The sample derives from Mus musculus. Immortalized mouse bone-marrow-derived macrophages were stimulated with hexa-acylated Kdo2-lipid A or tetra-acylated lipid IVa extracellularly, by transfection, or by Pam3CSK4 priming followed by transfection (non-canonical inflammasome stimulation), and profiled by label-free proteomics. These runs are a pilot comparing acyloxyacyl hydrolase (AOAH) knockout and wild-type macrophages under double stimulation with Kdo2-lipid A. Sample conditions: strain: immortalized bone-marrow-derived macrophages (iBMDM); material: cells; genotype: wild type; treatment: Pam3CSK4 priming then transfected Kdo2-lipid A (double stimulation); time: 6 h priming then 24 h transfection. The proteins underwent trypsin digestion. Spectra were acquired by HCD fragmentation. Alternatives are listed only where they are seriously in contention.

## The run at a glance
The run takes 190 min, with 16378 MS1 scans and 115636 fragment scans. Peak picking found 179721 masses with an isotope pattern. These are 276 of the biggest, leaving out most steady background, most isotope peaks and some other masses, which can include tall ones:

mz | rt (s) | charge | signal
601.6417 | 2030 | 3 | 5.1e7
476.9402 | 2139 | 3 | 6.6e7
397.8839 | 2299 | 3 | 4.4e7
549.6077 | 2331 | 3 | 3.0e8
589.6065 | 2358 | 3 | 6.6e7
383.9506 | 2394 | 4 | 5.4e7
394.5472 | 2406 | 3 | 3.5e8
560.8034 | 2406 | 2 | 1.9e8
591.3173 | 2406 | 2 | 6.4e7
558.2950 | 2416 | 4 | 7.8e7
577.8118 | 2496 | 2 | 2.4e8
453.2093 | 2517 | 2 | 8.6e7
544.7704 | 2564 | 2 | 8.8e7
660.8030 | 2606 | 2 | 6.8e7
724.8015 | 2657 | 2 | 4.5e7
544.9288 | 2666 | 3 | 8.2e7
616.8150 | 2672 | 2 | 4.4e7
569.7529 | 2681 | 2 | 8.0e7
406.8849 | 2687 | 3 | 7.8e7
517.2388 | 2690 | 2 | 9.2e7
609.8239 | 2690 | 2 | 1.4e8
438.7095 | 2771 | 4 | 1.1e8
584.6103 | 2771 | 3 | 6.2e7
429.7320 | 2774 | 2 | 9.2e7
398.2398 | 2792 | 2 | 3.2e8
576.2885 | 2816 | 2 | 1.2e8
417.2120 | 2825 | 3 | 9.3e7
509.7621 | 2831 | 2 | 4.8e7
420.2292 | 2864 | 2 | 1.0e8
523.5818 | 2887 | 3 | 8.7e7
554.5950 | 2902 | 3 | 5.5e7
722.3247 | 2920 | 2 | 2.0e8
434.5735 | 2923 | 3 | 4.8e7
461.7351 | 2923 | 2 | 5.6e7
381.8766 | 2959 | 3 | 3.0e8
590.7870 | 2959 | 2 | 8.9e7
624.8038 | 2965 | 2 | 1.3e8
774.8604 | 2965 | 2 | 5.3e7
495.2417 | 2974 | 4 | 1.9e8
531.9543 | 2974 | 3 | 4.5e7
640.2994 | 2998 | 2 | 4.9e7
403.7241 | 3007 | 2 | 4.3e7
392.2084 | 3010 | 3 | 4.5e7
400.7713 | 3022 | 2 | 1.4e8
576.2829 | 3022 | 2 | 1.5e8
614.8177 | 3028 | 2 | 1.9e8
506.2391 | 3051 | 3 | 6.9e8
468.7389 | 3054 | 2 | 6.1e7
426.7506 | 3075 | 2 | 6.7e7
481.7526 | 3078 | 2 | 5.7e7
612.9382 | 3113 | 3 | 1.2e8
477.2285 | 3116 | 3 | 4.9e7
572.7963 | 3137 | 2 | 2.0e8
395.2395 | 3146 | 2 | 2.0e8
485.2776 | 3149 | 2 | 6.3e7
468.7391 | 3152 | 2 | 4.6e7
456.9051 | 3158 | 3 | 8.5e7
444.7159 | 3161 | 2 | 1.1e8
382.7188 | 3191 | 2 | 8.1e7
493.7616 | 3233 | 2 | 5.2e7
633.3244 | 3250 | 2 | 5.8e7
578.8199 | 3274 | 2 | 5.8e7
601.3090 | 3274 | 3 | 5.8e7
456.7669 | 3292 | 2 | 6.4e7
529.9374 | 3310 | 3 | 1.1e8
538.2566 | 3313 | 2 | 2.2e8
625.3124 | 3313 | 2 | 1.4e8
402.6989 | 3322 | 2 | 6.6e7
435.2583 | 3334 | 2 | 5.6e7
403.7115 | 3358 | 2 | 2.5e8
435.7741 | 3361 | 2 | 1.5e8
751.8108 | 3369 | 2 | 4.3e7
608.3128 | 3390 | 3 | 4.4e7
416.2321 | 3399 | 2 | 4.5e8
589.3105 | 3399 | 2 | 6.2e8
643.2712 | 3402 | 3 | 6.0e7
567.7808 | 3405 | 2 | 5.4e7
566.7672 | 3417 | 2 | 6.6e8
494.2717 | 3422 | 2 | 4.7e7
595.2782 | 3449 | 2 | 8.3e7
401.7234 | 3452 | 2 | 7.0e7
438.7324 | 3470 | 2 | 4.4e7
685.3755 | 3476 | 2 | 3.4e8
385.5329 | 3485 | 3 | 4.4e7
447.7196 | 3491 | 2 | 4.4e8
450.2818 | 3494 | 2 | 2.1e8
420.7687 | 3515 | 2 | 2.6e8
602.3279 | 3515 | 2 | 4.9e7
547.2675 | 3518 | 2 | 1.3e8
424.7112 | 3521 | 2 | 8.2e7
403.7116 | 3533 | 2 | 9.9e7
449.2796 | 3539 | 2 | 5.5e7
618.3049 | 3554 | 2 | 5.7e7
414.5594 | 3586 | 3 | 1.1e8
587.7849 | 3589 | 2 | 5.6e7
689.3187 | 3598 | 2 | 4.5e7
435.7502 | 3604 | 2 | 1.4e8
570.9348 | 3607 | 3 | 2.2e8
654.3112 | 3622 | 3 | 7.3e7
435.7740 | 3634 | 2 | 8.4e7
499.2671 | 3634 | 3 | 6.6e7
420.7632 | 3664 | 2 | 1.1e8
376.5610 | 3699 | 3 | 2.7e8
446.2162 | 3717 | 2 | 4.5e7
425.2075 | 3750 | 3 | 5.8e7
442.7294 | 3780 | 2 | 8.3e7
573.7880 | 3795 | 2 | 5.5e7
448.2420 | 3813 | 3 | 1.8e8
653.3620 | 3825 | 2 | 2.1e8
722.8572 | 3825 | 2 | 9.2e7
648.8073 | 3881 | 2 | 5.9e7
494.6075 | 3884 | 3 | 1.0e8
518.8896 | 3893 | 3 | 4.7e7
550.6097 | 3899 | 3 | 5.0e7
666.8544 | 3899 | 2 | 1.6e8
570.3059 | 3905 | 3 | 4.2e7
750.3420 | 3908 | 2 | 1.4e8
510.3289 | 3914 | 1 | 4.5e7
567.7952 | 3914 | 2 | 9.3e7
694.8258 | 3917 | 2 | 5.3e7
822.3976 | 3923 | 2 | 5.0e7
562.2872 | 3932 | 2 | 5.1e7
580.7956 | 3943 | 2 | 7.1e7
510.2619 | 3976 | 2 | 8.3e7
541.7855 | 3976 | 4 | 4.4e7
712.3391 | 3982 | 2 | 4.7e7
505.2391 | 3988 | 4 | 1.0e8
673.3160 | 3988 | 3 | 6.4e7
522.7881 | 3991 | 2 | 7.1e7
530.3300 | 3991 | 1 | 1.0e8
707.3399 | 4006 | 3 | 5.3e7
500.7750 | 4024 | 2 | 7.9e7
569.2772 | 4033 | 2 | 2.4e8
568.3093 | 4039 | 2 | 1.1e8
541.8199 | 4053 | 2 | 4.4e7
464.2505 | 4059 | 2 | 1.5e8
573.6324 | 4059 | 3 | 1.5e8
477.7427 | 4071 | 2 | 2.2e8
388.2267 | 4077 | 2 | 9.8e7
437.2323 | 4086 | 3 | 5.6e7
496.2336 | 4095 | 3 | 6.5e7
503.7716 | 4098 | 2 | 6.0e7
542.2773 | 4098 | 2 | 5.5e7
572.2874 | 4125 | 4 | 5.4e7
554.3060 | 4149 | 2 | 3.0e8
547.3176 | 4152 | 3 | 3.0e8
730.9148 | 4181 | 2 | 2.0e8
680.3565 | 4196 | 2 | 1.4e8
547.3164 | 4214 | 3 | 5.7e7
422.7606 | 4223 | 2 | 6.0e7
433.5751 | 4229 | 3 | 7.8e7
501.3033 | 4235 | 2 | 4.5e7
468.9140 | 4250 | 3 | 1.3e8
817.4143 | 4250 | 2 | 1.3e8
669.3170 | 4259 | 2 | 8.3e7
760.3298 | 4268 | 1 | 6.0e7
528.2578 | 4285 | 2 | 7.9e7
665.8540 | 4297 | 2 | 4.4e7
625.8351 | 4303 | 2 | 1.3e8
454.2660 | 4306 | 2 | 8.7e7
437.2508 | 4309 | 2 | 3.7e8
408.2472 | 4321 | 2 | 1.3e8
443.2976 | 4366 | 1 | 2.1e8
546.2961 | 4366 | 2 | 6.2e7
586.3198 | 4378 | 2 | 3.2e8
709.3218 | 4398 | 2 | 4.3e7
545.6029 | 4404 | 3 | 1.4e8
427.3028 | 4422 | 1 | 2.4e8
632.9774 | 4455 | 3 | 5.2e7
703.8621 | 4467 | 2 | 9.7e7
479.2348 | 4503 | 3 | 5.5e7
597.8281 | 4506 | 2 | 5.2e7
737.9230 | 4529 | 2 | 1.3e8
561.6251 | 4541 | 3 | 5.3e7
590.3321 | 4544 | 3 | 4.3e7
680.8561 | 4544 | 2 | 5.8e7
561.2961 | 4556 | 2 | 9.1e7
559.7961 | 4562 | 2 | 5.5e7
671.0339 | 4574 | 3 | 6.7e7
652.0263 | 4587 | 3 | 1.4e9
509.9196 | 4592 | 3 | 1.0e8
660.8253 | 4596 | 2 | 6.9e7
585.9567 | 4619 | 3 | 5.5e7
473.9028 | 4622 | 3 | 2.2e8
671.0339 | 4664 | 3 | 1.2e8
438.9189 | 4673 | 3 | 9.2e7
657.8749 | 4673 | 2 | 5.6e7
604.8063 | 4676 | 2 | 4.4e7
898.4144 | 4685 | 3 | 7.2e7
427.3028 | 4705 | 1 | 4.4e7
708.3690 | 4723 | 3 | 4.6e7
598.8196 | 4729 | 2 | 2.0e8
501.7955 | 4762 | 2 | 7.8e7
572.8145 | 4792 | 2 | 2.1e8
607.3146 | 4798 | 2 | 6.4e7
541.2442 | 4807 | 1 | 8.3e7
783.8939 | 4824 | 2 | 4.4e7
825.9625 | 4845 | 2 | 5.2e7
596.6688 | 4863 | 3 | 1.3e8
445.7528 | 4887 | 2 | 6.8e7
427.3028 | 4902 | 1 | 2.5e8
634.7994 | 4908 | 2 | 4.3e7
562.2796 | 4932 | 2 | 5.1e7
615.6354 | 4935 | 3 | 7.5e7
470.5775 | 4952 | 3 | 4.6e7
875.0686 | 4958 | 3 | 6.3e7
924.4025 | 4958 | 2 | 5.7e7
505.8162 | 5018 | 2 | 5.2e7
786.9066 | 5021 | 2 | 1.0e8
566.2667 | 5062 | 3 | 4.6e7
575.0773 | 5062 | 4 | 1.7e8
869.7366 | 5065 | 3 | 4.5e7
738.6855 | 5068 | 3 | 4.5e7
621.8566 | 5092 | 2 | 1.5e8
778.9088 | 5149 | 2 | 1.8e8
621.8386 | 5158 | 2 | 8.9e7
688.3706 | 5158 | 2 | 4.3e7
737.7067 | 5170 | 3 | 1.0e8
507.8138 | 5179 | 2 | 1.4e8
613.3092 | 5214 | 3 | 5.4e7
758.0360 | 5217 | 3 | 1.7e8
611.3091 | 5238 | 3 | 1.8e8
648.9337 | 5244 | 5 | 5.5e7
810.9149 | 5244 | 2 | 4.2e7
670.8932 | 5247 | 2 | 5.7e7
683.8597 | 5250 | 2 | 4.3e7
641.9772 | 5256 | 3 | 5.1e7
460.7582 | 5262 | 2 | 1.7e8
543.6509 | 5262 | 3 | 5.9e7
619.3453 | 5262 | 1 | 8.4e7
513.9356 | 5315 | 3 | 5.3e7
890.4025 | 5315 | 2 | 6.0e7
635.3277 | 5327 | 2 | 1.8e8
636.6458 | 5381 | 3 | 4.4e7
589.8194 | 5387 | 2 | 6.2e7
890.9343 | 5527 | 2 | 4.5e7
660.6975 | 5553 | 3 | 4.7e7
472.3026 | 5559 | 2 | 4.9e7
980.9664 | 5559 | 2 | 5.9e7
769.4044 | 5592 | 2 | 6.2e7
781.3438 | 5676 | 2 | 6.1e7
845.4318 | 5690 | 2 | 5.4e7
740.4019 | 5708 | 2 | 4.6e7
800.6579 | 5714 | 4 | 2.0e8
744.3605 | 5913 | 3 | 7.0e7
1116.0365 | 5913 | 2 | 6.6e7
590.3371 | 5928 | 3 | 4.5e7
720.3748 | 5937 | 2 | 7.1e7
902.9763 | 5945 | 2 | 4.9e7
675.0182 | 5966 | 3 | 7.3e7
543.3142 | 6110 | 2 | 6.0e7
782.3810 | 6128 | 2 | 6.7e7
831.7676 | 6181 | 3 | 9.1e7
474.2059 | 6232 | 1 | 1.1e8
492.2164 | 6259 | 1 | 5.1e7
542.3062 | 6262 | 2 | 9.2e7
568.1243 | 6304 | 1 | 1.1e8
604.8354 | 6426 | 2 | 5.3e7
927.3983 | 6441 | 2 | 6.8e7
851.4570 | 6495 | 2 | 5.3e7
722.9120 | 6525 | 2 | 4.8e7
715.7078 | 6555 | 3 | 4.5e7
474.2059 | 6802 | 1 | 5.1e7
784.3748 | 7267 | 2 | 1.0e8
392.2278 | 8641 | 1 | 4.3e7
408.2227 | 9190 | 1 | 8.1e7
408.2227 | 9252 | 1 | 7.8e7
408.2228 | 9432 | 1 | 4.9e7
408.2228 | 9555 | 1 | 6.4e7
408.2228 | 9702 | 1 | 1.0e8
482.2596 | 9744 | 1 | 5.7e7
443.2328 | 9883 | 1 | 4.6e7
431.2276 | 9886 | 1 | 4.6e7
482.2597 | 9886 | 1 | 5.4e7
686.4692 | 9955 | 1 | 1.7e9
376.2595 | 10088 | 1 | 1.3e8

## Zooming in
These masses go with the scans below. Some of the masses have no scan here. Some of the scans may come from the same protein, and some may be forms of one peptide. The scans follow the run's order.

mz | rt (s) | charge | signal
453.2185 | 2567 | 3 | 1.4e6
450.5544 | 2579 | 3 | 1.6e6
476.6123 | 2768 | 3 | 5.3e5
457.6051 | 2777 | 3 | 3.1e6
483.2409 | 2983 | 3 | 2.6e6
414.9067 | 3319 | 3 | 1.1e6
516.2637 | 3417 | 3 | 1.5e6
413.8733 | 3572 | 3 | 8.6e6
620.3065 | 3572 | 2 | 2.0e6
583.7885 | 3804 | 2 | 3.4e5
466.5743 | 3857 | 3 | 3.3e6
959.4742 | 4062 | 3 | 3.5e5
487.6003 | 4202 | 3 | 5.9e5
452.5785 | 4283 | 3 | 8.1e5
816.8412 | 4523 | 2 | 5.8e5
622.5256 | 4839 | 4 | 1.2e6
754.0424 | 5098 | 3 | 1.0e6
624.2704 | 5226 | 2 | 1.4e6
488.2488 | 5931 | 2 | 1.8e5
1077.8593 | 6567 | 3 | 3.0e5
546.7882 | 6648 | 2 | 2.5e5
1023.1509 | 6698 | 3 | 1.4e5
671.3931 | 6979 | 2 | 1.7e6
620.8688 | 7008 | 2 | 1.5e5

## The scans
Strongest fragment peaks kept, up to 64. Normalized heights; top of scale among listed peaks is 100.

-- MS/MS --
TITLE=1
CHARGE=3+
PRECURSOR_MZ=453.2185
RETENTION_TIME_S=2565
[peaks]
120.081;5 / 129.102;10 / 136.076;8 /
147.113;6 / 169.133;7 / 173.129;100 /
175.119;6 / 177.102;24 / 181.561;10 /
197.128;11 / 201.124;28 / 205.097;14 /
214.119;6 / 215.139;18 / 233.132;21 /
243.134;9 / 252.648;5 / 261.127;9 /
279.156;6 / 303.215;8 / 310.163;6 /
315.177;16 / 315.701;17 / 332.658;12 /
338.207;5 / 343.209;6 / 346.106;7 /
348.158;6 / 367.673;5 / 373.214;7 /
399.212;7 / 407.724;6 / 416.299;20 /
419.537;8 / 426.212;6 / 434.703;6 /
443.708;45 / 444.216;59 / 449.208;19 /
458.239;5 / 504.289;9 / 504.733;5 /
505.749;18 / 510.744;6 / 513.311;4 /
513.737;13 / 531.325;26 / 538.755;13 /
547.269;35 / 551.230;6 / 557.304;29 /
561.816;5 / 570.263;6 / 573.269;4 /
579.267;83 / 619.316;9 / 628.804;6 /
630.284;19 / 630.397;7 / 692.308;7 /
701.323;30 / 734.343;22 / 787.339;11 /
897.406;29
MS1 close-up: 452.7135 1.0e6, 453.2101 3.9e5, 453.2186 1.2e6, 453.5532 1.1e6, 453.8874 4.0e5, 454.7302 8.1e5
First choice: TVM[Oxidation]LYDDSNKR
Reliability: firm
Fragment annotation: 175.119: y1; 303.215: y2; 504.289: y4; 252.648: y4^2; 619.316: y5; 310.163: y5^2; 734.343: y6; 367.673: y6^2; 897.406: y7; 449.208: y7^2; 505.749: y8^2; 579.267: y9^2; 628.804: y10^2; 419.537: y10^3; 201.124: b2; 348.158: b3; 547.269: y9-64^2; 570.263: y9-18^2; 173.129: a2; 136.076: imm Y

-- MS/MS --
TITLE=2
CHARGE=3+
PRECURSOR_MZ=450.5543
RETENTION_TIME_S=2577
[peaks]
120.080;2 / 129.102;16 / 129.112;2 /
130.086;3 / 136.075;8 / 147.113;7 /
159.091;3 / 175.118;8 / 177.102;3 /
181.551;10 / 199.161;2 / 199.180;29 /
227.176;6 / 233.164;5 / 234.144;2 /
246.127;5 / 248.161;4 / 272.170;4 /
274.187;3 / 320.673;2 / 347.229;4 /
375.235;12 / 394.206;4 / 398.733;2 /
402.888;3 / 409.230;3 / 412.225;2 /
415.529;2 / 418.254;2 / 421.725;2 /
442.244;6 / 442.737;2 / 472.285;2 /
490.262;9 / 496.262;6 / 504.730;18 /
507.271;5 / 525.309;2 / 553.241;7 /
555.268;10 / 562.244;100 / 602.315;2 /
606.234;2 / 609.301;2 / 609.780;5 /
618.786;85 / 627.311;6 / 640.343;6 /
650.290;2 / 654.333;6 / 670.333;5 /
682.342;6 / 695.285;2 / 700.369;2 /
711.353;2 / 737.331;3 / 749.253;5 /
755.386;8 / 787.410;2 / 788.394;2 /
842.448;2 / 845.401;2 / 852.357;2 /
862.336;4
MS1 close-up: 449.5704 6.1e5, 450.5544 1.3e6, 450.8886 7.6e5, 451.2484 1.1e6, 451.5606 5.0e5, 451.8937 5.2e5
First choice: LLDRDSC[Carbamidomethyl]DTVR
Reliability: firm
Fragment annotation: 175.118: y1; 274.187: y2; 375.235: y3; 490.262: y4; 650.290: y5; 737.331: y6; 852.357: y7; 504.730: y8^2; 562.244: y9^2; 618.786: y10^2; 227.176: b2; 700.369: b6; 553.241: y9-18^2; 609.780: y10-18^2; 199.180: a2; 129.112: imm R

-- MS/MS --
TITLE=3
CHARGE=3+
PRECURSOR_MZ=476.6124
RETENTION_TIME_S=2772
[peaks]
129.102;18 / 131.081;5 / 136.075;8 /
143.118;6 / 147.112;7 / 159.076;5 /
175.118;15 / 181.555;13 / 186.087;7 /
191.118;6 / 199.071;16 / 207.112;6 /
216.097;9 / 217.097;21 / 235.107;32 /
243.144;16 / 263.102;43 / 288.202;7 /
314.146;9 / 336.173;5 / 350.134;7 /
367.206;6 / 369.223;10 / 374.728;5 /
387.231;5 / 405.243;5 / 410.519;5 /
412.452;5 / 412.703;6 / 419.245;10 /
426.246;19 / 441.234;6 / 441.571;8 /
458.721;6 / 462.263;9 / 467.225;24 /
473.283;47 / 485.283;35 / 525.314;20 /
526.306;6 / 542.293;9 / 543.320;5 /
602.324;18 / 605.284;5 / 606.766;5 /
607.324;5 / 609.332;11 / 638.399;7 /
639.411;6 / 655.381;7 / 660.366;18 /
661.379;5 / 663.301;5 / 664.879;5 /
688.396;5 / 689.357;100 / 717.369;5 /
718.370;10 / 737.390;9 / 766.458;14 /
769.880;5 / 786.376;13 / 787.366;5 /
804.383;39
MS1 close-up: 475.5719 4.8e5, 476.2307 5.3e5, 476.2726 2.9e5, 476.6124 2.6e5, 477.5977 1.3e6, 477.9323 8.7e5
First choice: VK[Carbamidomethyl]QELLEEVRK
Reliability: speculative
Lower-ranked matches: VKQE[Carbamidomethyl]LLEEVRK (speculative)
Fragment annotation, taking the likeliest candidate: 147.112: y1; 660.366: y5; 387.231: y6^2; 664.879: y10^2; 542.293: b4; 655.381: b5; 129.102: y1-18

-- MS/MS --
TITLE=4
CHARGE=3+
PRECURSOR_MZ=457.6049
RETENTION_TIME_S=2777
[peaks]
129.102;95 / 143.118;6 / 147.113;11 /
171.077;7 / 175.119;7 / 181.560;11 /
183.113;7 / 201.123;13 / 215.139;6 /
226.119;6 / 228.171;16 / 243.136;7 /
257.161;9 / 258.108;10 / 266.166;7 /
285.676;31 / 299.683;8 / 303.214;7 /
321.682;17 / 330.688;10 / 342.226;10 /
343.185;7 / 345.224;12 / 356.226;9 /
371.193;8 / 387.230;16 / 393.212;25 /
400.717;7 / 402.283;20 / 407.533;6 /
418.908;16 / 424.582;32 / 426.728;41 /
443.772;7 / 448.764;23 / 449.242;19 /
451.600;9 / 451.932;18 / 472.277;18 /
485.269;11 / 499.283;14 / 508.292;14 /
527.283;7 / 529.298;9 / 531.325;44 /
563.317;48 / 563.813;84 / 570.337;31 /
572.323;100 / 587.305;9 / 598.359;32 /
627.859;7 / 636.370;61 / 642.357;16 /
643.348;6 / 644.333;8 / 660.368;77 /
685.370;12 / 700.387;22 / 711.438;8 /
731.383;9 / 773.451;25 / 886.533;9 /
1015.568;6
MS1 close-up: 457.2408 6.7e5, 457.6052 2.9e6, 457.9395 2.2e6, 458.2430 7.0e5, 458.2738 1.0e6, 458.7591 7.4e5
First choice: VKQELLEEVRK
Reliability: firm
Fragment annotation: 147.113: y1; 303.214: y2; 402.283: y3; 531.325: y4; 266.166: y4^2; 660.368: y5; 330.688: y5^2; 773.451: y6; 387.230: y6^2; 886.533: y7; 443.772: y7^2; 1015.568: y8; 508.292: y8^2; 572.323: y9^2; 636.370: y10^2; 424.582: y10^3; 228.171: b2; 356.226: b3; 485.269: b4; 243.136: b4^2; 598.359: b5; 299.683: b5^2; 711.438: b6; 129.102: y1-18; 257.161: y4-18^2; 642.357: y5-18; 643.348: y5-17; 321.682: y5-18^2; 499.283: y8-18^2; 563.317: y9-18^2; 563.813: y9-17^2; 627.859: y10-17^2; 451.600: precursor-18^3; 451.932: precursor-17^3; 258.108: QE internal; 371.193: QEL internal

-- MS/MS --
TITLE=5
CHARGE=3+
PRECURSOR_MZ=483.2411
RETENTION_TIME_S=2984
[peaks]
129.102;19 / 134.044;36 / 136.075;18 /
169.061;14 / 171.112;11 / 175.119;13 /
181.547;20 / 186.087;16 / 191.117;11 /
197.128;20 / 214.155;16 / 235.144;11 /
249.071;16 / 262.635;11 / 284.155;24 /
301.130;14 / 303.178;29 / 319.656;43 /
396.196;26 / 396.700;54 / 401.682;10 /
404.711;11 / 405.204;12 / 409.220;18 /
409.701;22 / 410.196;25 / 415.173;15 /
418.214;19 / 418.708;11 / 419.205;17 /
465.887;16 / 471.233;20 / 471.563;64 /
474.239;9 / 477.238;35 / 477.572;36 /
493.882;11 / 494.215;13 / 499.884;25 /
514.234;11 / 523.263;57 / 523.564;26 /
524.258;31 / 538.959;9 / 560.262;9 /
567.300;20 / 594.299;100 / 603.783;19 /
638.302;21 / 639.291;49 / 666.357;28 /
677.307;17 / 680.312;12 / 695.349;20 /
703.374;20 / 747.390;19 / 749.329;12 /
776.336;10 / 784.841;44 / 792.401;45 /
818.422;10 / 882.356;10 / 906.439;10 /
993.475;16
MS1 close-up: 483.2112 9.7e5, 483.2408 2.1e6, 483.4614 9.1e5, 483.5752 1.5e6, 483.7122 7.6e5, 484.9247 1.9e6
First choice: QIYHNPTANSFR
Reliability: firm
Fragment annotation: 175.119: y1; 409.220: y3; 523.263: y4; 594.299: y5; 695.349: y6; 792.401: y7; 396.700: y7^2; 906.439: y8; 603.783: y10^2; 524.258: b4-18; 262.635: b4-18^2; 638.302: b5-18; 639.291: b5-17; 319.656: b5-18^2; 418.708: b7-18^2; 419.205: b7-17^2; 214.155: a2; 477.238: precursor-18^3; 477.572: precursor-17^3; 186.087: AN internal; 301.130: YH internal; 415.173: YHN internal; 136.075: imm Y

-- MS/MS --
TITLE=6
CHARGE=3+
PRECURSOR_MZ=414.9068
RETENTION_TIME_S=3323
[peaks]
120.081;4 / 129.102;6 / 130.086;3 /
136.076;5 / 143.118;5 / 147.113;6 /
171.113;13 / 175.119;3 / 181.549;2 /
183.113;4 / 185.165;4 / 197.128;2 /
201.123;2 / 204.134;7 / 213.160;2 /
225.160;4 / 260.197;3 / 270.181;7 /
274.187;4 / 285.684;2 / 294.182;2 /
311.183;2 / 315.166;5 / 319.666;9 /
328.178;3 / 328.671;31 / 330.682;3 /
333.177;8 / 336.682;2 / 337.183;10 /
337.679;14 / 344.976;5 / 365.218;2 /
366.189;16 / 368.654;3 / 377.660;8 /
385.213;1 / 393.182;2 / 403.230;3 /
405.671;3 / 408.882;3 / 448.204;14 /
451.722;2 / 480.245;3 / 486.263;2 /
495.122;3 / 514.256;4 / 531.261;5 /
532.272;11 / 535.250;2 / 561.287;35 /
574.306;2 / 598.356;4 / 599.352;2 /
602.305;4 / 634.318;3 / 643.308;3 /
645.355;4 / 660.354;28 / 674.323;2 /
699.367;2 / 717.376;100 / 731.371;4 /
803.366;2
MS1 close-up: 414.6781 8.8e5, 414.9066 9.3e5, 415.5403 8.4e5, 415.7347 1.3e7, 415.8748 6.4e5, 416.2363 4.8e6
Relative to scan 4, this peptide measures about 128.09 Da lighter. The peaks in common include that scan's b5. Shifted by that mass: scan 4's y2 to 175.119 (y1 here), y3 to 274.187 (y2 here), y4 to 403.230 (y3 here), y5 to 532.272 (y4 here), y6 to 645.355 (y5 here).
First choice: VKQELLEEVR
Reliability: good
Fragment annotation: 175.119: y1; 274.187: y2; 403.230: y3; 532.272: y4; 645.355: y5; 598.356: b5
Apparently also in the isolation window: RPGYGAYDAFK (3+, m/z 415.54): 147.113: y1; 294.182: y2; 311.183: b3; 365.218: y3; 480.245: y4; 602.305: b6; 643.308: y5

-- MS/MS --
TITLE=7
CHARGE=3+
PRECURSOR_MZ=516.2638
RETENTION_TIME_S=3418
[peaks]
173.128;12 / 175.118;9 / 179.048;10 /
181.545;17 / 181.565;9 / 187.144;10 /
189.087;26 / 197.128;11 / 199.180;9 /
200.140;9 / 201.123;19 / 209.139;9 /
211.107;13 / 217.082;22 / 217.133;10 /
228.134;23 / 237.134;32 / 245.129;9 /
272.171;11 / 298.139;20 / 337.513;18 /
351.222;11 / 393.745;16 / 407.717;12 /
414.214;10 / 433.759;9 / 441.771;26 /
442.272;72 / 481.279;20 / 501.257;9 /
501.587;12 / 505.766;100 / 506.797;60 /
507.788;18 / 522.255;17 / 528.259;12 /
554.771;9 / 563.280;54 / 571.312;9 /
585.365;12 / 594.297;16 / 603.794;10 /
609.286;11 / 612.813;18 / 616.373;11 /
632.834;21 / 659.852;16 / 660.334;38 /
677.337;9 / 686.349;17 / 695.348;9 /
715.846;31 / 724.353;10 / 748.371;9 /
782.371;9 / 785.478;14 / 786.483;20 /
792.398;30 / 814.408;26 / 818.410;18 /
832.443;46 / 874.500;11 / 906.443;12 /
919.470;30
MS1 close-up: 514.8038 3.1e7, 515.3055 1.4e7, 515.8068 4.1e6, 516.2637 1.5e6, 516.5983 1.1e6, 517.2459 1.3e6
Relative to scan 5, this peptide measures about 99.07 Da heavier. Recurring here: that scan's y1, y5, y6, y7, y8 and y10^2.
First choice: VQIYHNPTANSFR
Reliability: firm
Fragment annotation: 175.118: y1; 594.297: y5; 695.348: y6; 792.398: y7; 906.443: y8; 522.255: y9^2; 603.794: y10^2; 660.334: y11^2; 724.353: y12^2; 228.134: b2; 677.337: y6-18; 715.846: y12-17^2; 211.107: b2-17; 200.140: a2

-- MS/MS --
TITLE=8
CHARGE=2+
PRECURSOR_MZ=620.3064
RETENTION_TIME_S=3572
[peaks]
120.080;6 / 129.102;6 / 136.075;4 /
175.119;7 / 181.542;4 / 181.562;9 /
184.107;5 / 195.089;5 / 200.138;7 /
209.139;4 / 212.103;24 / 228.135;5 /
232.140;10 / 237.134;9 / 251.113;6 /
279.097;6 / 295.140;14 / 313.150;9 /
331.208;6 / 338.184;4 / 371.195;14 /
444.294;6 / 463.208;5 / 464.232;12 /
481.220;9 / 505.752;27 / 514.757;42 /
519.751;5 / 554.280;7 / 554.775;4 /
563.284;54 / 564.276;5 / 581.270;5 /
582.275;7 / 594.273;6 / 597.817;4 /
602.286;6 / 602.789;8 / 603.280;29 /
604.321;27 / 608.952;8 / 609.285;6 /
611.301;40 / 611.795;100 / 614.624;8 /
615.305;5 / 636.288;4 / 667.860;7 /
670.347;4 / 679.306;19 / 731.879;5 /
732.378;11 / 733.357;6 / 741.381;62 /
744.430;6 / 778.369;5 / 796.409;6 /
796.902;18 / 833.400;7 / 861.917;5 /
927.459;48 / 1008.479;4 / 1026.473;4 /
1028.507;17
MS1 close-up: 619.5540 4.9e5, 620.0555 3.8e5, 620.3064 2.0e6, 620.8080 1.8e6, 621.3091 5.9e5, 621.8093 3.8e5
First choice: NPTWHC[Carbamidomethyl]IVGR
Reliability: firm
Fragment annotation: 175.119: y1; 232.140: y2; 331.208: y3; 444.294: y4; 604.321: y5; 741.381: y6; 371.195: y6^2; 927.459: y7; 464.232: y7^2; 1028.507: y8; 514.757: y8^2; 563.284: y9^2; 212.103: b2; 313.150: b3; 636.288: b5; 1008.479: b8; 505.752: y8-18^2; 554.280: y9-18^2; 554.775: y9-17^2; 295.140: b3-18; 481.220: b4-18; 184.107: a2; 611.301: precursor-18^2; 611.795: precursor-17^2

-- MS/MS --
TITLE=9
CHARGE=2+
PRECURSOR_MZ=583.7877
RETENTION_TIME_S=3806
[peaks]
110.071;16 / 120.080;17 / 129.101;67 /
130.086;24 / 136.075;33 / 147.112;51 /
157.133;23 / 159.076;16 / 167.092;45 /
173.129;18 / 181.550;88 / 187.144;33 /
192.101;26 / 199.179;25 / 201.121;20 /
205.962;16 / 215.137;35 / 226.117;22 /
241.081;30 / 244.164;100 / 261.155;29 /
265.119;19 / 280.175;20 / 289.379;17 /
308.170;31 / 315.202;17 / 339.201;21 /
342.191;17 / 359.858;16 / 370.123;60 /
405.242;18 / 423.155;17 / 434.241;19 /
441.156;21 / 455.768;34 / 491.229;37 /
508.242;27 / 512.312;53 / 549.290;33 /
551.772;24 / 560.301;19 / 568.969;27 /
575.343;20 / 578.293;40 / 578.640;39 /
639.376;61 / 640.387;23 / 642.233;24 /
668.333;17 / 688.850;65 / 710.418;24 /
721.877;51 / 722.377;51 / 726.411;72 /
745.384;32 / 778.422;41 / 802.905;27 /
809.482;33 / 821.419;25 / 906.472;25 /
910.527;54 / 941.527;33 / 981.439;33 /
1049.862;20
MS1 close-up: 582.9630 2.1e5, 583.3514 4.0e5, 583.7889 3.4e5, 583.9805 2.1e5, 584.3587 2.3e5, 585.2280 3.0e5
First choice: [Gln->pyro-Glu]-QEEASGGPLAPK
Reliability: firm
Fragment annotation: 147.112: y1; 244.164: y2; 315.202: y3; 639.376: y7; 726.411: y8; 241.081: b2; 370.123: b3; 441.156: b4; 642.233: b7; 129.101: y1-18; 130.086: y1-17; 339.201: GPLA internal

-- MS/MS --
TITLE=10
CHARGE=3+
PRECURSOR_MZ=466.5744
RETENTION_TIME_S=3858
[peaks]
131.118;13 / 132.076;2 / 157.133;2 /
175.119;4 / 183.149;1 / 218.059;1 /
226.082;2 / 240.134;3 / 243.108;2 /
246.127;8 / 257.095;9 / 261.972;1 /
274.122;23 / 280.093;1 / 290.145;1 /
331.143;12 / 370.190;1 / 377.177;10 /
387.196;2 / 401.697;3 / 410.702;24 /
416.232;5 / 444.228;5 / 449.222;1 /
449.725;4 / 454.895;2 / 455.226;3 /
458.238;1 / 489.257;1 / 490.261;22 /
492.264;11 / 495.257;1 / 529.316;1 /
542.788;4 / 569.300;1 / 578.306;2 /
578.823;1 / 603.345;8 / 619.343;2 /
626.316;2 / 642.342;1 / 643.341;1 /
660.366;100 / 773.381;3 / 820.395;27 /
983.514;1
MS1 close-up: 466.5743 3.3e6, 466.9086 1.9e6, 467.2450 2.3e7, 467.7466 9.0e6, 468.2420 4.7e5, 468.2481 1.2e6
First choice: NQATPIFHQWR
Reliability: good
Fragment annotation: 175.119: y1; 489.257: y3; 626.316: y4; 773.381: y5; 387.196: y5^2; 983.514: y7; 492.264: y7^2; 542.788: y8^2; 578.306: y9^2; 243.108: b2; 569.300: y9-18^2; 226.082: b2-17

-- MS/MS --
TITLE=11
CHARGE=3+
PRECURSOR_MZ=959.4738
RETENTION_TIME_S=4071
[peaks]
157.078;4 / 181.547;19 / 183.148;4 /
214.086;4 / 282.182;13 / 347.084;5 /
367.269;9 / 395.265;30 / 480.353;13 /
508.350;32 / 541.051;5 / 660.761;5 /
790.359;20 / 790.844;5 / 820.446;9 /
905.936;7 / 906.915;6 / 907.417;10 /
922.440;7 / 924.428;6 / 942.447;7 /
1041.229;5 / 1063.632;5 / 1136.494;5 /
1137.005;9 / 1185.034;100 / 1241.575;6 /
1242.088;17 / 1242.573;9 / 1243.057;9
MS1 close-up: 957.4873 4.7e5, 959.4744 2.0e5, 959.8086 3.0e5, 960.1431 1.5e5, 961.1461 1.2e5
First choice: LPLALPPASQGC[Carbamidomethyl]SSGGSGSSAGGSGNPRPPR
Reliability: tentative
Fragment annotation: 1185.034: y26^2; 1241.575: y27^2; 395.265: b4; 508.350: b5; 183.148: a2; 367.269: a4; 480.353: a5; 282.182: PLA internal; 1242.088: y27^2 iso1

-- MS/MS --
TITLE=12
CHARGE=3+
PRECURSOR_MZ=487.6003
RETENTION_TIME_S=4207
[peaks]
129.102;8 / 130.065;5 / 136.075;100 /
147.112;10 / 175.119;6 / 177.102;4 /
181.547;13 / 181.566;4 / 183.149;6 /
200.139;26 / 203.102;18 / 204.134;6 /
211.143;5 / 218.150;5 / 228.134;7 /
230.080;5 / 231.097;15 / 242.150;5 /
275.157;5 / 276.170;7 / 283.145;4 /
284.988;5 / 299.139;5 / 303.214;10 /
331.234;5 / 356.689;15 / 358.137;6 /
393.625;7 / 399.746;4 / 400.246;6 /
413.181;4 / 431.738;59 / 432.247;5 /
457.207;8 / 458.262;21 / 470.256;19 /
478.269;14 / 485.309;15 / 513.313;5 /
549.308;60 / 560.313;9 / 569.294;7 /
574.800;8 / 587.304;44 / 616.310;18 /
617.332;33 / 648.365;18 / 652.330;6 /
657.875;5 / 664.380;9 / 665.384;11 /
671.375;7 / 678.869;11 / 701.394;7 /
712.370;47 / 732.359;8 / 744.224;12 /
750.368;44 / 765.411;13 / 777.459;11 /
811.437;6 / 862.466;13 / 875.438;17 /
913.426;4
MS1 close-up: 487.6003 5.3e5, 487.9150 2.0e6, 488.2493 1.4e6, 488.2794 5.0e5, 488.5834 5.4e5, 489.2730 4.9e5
First choice: NINDQVLFVDKR
Reliability: good
Fragment annotation: 175.119: y1; 303.214: y2; 664.380: y5; 777.459: y6; 560.313: y9^2; 617.332: y10^2; 228.134: b2; 457.207: b4; 200.139: a2
Apparently also in the isolation window: KSEIEYYAM[Oxidation]LAK (3+, m/z 487.91): 147.112: y1; 218.150: y2; 331.234: y3; 458.262: b4; 478.269: y4; 549.308: y5; 587.304: b5; 712.370: y6; 750.368: b6; 875.438: y7; 913.426: b7

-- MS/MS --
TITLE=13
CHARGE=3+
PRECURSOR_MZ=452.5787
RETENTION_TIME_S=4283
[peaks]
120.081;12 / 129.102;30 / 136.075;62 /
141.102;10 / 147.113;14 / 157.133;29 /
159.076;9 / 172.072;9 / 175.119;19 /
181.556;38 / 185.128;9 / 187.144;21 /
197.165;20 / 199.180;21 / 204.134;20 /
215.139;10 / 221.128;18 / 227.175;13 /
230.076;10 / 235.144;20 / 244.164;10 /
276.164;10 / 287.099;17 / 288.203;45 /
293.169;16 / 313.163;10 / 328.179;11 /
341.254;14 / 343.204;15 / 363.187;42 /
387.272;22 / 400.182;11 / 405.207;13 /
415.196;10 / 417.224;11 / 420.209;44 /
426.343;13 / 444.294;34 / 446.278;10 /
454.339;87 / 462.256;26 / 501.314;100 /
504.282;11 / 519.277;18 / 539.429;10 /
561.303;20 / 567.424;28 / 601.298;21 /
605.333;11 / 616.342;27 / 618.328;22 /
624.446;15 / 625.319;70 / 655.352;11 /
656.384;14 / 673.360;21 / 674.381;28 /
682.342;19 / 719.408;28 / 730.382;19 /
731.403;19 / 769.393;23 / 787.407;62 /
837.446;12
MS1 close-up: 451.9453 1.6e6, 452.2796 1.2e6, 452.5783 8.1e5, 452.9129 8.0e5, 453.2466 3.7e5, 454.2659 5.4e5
First choice: K[Carbamidomethyl]FLDGIYVSEK
Reliability: speculative
Lower-ranked matches: KFLD[Carbamidomethyl]GIYVSEK (speculative); [Carbamidomethyl]-KFLDGIYVSEK (speculative)
Fragment annotation, taking the likeliest candidate: 147.113: y1; 363.187: y3; 462.256: y4; 625.319: y5; 313.163: y5^2; 446.278: b3; 561.303: b4; 618.328: b5; 731.403: b6; 129.102: y1-18; 601.298: b5-17; 120.081: imm F; 136.075: imm Y

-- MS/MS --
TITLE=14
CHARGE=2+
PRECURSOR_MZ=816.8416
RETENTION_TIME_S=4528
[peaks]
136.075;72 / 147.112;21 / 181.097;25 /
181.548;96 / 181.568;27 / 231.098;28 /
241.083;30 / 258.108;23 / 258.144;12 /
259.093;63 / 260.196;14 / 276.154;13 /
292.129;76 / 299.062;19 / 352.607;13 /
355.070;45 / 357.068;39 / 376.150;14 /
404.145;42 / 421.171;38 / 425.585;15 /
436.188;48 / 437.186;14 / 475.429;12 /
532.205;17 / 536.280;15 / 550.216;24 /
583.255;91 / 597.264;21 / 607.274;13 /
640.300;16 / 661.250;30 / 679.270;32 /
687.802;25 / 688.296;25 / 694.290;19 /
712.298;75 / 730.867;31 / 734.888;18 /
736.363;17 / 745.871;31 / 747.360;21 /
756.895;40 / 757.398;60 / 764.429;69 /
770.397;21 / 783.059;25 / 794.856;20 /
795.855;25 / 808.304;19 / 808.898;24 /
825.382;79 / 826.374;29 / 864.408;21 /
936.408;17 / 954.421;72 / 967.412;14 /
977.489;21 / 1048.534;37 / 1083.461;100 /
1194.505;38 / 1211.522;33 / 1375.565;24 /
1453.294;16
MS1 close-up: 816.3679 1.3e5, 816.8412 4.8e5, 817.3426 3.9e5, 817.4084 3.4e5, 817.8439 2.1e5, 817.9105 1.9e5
First choice: EEYQEELEFC[Carbamidomethyl]EK
Reliability: firm
Fragment annotation: 147.112: y1; 276.154: y2; 436.188: y3; 583.255: y4; 712.298: y5; 825.382: y6; 954.421: y7; 1083.461: y8; 1211.522: y9; 687.802: y10^2; 259.093: b2; 550.216: b4; 679.270: b5; 808.304: b6; 258.144: y2-18; 694.290: y5-18; 936.408: y7-18; 1194.505: y9-17; 597.264: y9-18^2; 241.083: b2-18; 404.145: b3-18; 532.205: b4-18; 661.250: b5-18; 231.098: a2; 258.108: QE internal; 292.129: YQ internal; 421.171: EYQ internal; 136.075: imm Y

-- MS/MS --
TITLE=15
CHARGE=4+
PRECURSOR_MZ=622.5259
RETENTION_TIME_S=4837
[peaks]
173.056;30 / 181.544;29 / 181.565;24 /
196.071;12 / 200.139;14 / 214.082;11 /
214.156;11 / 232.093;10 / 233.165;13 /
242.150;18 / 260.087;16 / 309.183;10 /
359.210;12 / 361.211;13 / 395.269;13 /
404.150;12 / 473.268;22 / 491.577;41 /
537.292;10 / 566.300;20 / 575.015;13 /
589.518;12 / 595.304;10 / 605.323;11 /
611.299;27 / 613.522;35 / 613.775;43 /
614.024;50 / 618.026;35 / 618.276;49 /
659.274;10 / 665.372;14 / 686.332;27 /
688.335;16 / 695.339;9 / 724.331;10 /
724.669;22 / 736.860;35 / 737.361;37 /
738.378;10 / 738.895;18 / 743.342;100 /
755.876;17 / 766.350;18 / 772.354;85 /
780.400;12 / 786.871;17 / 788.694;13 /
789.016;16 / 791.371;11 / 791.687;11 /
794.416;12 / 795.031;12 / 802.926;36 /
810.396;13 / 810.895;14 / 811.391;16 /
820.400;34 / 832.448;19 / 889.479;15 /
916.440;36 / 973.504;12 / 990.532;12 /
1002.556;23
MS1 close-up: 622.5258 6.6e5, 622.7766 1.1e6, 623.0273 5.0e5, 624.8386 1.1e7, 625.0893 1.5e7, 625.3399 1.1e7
First choice: DGSGDSHPDFPEDADIDLKDVDK
Reliability: firm
Fragment annotation: 361.211: y3; 359.210: y6^2; 832.448: y7; 473.268: y8^2; 566.300: y10^2; 688.335: y12^2; 736.860: y13^2; 491.577: y13^3; 810.396: y14^2; 916.440: y16^2; 611.299: y16^3; 724.331: y19^3; 743.342: y20^3; 772.354: y21^3; 791.371: y22^3; 173.056: b2; 260.087: b3; 232.093: a3; 618.026: precursor-18^4; 618.276: precursor-17^4; 724.669: y19^3 iso1; 737.361: y13^2 iso1; 810.895: y14^2 iso1; 811.391: y14^2 iso2

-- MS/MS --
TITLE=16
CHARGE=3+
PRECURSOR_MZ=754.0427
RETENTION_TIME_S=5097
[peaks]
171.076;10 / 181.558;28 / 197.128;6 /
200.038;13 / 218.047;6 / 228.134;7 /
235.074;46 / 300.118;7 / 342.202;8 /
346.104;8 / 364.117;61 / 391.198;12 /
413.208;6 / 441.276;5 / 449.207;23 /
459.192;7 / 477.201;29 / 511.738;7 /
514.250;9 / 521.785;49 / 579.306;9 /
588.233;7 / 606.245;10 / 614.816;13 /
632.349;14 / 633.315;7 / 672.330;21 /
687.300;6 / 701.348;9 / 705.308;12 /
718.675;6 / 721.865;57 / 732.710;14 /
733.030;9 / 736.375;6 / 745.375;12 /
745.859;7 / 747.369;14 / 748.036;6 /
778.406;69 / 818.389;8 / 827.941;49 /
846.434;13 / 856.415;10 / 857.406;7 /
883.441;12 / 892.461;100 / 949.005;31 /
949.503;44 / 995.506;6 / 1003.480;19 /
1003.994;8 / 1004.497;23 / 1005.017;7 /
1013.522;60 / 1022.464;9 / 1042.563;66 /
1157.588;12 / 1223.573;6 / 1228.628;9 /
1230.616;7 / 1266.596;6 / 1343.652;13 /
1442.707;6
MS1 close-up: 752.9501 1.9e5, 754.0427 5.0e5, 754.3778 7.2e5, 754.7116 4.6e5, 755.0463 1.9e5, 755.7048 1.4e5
First choice: SM[Oxidation]EIEVLVDADPVVDNSQKR
Reliability: firm
Fragment annotation: 632.349: y5; 747.369: y6; 846.434: y7; 1042.563: y9; 521.785: y9^2; 1157.588: y10; 1228.628: y11; 614.816: y11^2; 1343.652: y12; 672.330: y12^2; 1442.707: y13; 721.865: y13^2; 778.406: y14^2; 827.941: y15^2; 892.461: y16^2; 949.005: y17^2; 1013.522: y18^2; 235.074: b2; 364.117: b3; 477.201: b4; 606.245: b5; 705.308: b6; 818.389: b7; 1005.017: y18-17^2; 171.076: b2-64; 300.118: b3-64; 346.104: b3-18; 459.192: b4-18; 588.233: b5-18; 687.300: b6-18; 449.207: a4; 732.710: precursor-64^3; 748.036: precursor-18^3; 197.128: PV internal; 342.202: IEV internal; 949.503: y17^2 iso1

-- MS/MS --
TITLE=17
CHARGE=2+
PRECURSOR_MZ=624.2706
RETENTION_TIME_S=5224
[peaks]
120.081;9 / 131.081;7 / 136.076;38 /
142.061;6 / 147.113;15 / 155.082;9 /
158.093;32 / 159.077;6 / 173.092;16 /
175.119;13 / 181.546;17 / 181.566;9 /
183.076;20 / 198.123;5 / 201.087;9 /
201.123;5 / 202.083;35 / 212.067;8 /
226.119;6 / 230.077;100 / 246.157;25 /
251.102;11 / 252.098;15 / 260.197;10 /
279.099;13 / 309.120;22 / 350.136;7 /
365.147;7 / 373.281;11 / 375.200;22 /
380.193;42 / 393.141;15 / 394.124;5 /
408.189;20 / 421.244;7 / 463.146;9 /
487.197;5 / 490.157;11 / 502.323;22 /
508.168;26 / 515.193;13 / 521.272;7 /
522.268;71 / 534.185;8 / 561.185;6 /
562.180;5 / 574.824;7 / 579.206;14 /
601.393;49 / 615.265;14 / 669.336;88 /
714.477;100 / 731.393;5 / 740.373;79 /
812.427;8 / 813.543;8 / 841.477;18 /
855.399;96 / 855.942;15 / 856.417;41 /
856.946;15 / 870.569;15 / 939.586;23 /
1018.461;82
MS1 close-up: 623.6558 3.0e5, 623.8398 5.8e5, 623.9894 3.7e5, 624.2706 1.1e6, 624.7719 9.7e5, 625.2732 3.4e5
First choice: [Carbamidomethyl]-GDYDAFFEAR
Reliability: tentative
Lower-ranked matches: GD[Carbamidomethyl]YDAFFEAR (speculative)
Fragment annotation, taking the likeliest candidate: 175.119: y1; 246.157: y2; 375.200: y3; 522.268: y4; 669.336: y5; 740.373: y6; 855.399: y7; 1018.461: y8; 230.077: b2; 393.141: b3; 508.168: b4; 579.206: b5; 158.093: y1-17; 212.067: b2-18; 490.157: b4-18; 202.083: a2; 365.147: a3; 615.265: precursor-18^2; 173.092: EA-28 internal; 183.076: EA-18 internal; 201.087: EA internal; 251.102: DY-28 internal; 279.099: DY internal; 350.136: YDA internal; 394.124: DYD internal; 120.081: imm F; 136.076: imm Y

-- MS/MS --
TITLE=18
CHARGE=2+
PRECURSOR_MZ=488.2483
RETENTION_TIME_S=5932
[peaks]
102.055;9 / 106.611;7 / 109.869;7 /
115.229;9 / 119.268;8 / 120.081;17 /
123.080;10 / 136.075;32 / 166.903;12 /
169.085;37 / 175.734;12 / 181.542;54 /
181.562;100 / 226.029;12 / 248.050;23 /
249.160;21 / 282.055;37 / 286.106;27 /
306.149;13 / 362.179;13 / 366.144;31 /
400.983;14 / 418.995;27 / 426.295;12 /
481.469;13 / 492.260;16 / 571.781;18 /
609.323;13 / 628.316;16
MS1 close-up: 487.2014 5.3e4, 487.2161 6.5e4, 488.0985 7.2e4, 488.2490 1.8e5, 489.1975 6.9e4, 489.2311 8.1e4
First choice: unidentified

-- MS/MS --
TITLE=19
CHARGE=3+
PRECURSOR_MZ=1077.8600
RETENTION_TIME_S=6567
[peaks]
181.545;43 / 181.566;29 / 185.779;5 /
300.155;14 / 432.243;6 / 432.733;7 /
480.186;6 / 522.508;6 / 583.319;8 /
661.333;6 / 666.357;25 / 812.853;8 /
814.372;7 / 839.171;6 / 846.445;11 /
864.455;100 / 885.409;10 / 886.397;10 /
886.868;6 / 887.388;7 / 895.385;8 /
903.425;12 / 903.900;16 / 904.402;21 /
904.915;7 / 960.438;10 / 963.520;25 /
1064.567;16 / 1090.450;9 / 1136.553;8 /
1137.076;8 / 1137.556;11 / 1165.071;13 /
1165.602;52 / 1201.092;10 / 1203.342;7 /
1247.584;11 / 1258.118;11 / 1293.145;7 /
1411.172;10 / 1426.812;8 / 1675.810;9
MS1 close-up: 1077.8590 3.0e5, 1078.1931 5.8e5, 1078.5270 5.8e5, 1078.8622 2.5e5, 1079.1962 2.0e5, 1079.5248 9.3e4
First choice: EGLLSM[Oxidation]ANAGPNTN[Deamidated]GSQFFITTVPTPHLDGK
Reliability: fair
Lower-ranked matches: EGLLSM[Oxidation]ANAGPN[Deamidated]TNGSQFFITTVPTPHLDGK (speculative)
Fragment annotation, taking the likeliest candidate: 432.243: y4; 666.357: y6; 864.455: y8; 432.733: y8^2; 963.520: y9; 1064.567: y10; 1165.602: y11; 583.319: y11^2; 1136.553: y21^2; 1165.071: y22^2; 1293.145: y25^2; 300.155: b3; 903.425: b9; 960.438: b10; 846.445: y8-18; 814.372: b8-18; 885.409: b9-18; 886.397: b9-17; 661.333: PTPHLD internal

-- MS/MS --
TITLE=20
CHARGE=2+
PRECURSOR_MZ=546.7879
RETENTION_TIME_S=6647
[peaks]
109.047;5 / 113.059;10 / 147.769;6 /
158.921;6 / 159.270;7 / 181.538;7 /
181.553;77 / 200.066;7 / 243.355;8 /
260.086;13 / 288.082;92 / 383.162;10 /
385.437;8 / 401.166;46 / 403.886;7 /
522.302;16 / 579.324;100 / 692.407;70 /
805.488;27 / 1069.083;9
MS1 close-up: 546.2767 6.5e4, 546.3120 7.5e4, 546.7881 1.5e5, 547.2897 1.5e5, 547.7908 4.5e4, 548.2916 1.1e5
First choice: AAEELQYLR
Reliability: good
Fragment annotation: 579.324: y4; 692.407: y5; 401.166: b4; 383.162: b4-18

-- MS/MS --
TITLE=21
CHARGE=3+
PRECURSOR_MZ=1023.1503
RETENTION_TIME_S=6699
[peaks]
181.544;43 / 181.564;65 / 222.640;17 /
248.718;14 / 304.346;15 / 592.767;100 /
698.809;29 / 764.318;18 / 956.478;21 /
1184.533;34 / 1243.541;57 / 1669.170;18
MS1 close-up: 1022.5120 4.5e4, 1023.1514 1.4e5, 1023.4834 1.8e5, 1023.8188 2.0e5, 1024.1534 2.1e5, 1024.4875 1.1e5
First choice: NLQGLLQM[Oxidation]AITAGSQEPDPPPEPM[Oxidation]SEER
Reliability: tentative
Fragment annotation: 764.318: y6; 1184.533: y10; 592.767: y10^2; 698.809: y12^2

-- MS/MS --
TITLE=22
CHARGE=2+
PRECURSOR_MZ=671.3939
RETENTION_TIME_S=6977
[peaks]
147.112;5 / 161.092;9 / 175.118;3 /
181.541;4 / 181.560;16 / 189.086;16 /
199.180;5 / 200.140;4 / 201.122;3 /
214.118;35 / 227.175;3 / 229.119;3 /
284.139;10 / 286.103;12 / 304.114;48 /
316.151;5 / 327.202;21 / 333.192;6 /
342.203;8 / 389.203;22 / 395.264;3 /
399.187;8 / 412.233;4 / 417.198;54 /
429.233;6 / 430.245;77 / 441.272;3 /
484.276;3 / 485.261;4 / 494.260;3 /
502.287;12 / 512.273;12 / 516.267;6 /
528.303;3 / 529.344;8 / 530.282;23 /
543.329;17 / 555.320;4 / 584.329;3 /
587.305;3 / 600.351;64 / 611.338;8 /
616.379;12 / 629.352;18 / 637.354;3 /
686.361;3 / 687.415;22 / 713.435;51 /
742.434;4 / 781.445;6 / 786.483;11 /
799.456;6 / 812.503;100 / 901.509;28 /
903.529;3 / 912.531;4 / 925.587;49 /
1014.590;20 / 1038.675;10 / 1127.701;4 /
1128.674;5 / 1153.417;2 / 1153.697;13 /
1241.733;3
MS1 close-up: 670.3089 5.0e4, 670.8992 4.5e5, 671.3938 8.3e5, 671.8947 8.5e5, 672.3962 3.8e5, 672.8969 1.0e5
First choice: TSDLIVLGLPWK
Reliability: firm
Fragment annotation: 147.112: y1; 333.192: y2; 430.245: y3; 543.329: y4; 600.351: y5; 713.435: y6; 812.503: y7; 925.587: y8; 1038.675: y9; 1153.697: y10; 189.086: b2; 304.114: b3; 417.198: b4; 530.282: b5; 629.352: b6; 742.434: b7; 799.456: b8; 912.531: b9; 412.233: y3-18; 286.103: b3-18; 399.187: b4-18; 512.273: b5-18; 611.338: b6-18; 781.445: b8-18; 161.092: a2; 389.203: a4; 502.287: a5; 199.180: LI-28 internal; 201.122: DL-28 internal; 227.175: LI internal; 229.119: DL internal; 284.139: PW internal; 316.151: SDL internal; 342.203: DLI internal; 429.233: SDLI internal; 441.272: DLIV internal
Apparently also in the isolation window: VNILDVASGALLR (2+, m/z 670.90): 175.118: y1; 214.118: b2; 327.202: b3; 529.344: y5; 616.379: y6; 687.415: y7; 786.483: y8; 901.509: y9; 1014.590: y10

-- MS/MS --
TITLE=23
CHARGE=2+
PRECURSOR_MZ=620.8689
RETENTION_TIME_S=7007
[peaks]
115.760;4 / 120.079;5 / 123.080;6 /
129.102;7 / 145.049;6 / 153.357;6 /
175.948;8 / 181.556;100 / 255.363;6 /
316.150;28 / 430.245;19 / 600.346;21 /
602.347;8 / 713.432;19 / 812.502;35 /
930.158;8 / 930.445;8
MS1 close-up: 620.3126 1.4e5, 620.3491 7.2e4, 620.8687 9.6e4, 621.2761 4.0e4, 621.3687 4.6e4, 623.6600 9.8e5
Against scan 22, the neutral mass is about 101.05 Da lighter. The peaks in common include scan 22's y3, y5, y6 and y7. Moved by the same mass: that scan's b4 to 316.150 (b3 here).
First choice: SDLIVLGLPWK
Reliability: firm
Fragment annotation: 430.245: y3; 600.346: y5; 713.432: y6; 812.502: y7; 316.150: b3; 129.102: y1-18

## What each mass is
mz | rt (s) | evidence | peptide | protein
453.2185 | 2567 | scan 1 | TVM[Oxidation]LYDDSNKR | Vasp
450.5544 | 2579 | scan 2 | LLDRDSC[Carbamidomethyl]DTVR | Hspbp1
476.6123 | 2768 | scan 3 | VK[Carbamidomethyl]QELLEEVRK (only a guess) | Vasp, if the peptide is right
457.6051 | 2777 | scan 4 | VKQELLEEVRK | Vasp
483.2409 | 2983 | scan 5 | QIYHNPTANSFR | Vasp
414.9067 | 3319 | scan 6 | VKQELLEEVR | Vasp
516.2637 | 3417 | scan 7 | VQIYHNPTANSFR | Vasp
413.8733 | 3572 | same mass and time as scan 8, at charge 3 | NPTWHC[Carbamidomethyl]IVGR | Dynll2 (or a close relative)
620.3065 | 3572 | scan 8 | NPTWHC[Carbamidomethyl]IVGR | Dynll2 (or a close relative)
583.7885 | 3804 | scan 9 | [Gln->pyro-Glu]-QEEASGGPLAPK | Vasp
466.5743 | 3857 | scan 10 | NQATPIFHQWR | Vasp
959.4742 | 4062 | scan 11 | LPLALPPASQGC[Carbamidomethyl]SSGGSGSSAGGSGNPRPPR (uncertain) | Hspbp1, if the peptide is right
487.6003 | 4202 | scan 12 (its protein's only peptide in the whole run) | NINDQVLFVDKR | Il18 (rests on one peptide)
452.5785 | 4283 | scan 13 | K[Carbamidomethyl]FLDGIYVSEK (only a guess) | Rpl9, if the peptide is right
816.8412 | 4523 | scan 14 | EEYQEELEFC[Carbamidomethyl]EK | Hspbp1
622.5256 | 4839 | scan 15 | DGSGDSHPDFPEDADIDLKDVDK | Ppid
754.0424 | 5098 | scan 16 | SM[Oxidation]EIEVLVDADPVVDNSQKR | Acot7
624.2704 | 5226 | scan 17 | [Carbamidomethyl]-GDYDAFFEAR (uncertain) | Sh3bgrl, if the peptide is right
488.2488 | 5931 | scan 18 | unlabelled | -
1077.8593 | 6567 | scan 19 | EGLLSM[Oxidation]ANAGPNTN[Deamidated]GSQFFITTVPTPHLDGK (site uncertain) | Ppid
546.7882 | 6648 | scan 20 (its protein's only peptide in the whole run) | AAEELQYLR | Snx13 (rests on one peptide)
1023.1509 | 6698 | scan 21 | NLQGLLQM[Oxidation]AITAGSQEPDPPPEPM[Oxidation]SEER (uncertain) | Hspbp1, if the peptide is right
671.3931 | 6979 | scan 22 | TSDLIVLGLPWK | Tardbp
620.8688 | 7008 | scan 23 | SDLIVLGLPWK | Tardbp

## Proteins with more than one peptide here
- Scans 1, 4, 5, 6, 7, 9 and 10: 7 peptides of Vasodilator-stimulated phosphoprotein (Vasp, P70460). These scans cover residues 12-22, 36-48, 73-83, 237-248 and 342-352 of its 375 residues. Scan 3 may belong here too.
- Scans 2 and 14: 2 peptides of Hsp70-binding protein 1 (Hspbp1, Q99P31). These scans cover residues 193-203 and 330-341 of its 357 residues. Scans 11 and 21 may belong here too.
- Scans 15 and 19: 2 peptides of Peptidyl-prolyl cis-trans isomerase D (Ppid, Q9CR16). These scans cover residues 115-145 and 196-218 of its 370 residues.
- Scans 22 and 23: 2 peptides of TAR DNA-binding protein 43 (Tardbp, Q921F2). These scans cover residues 103-114 of its 414 residues.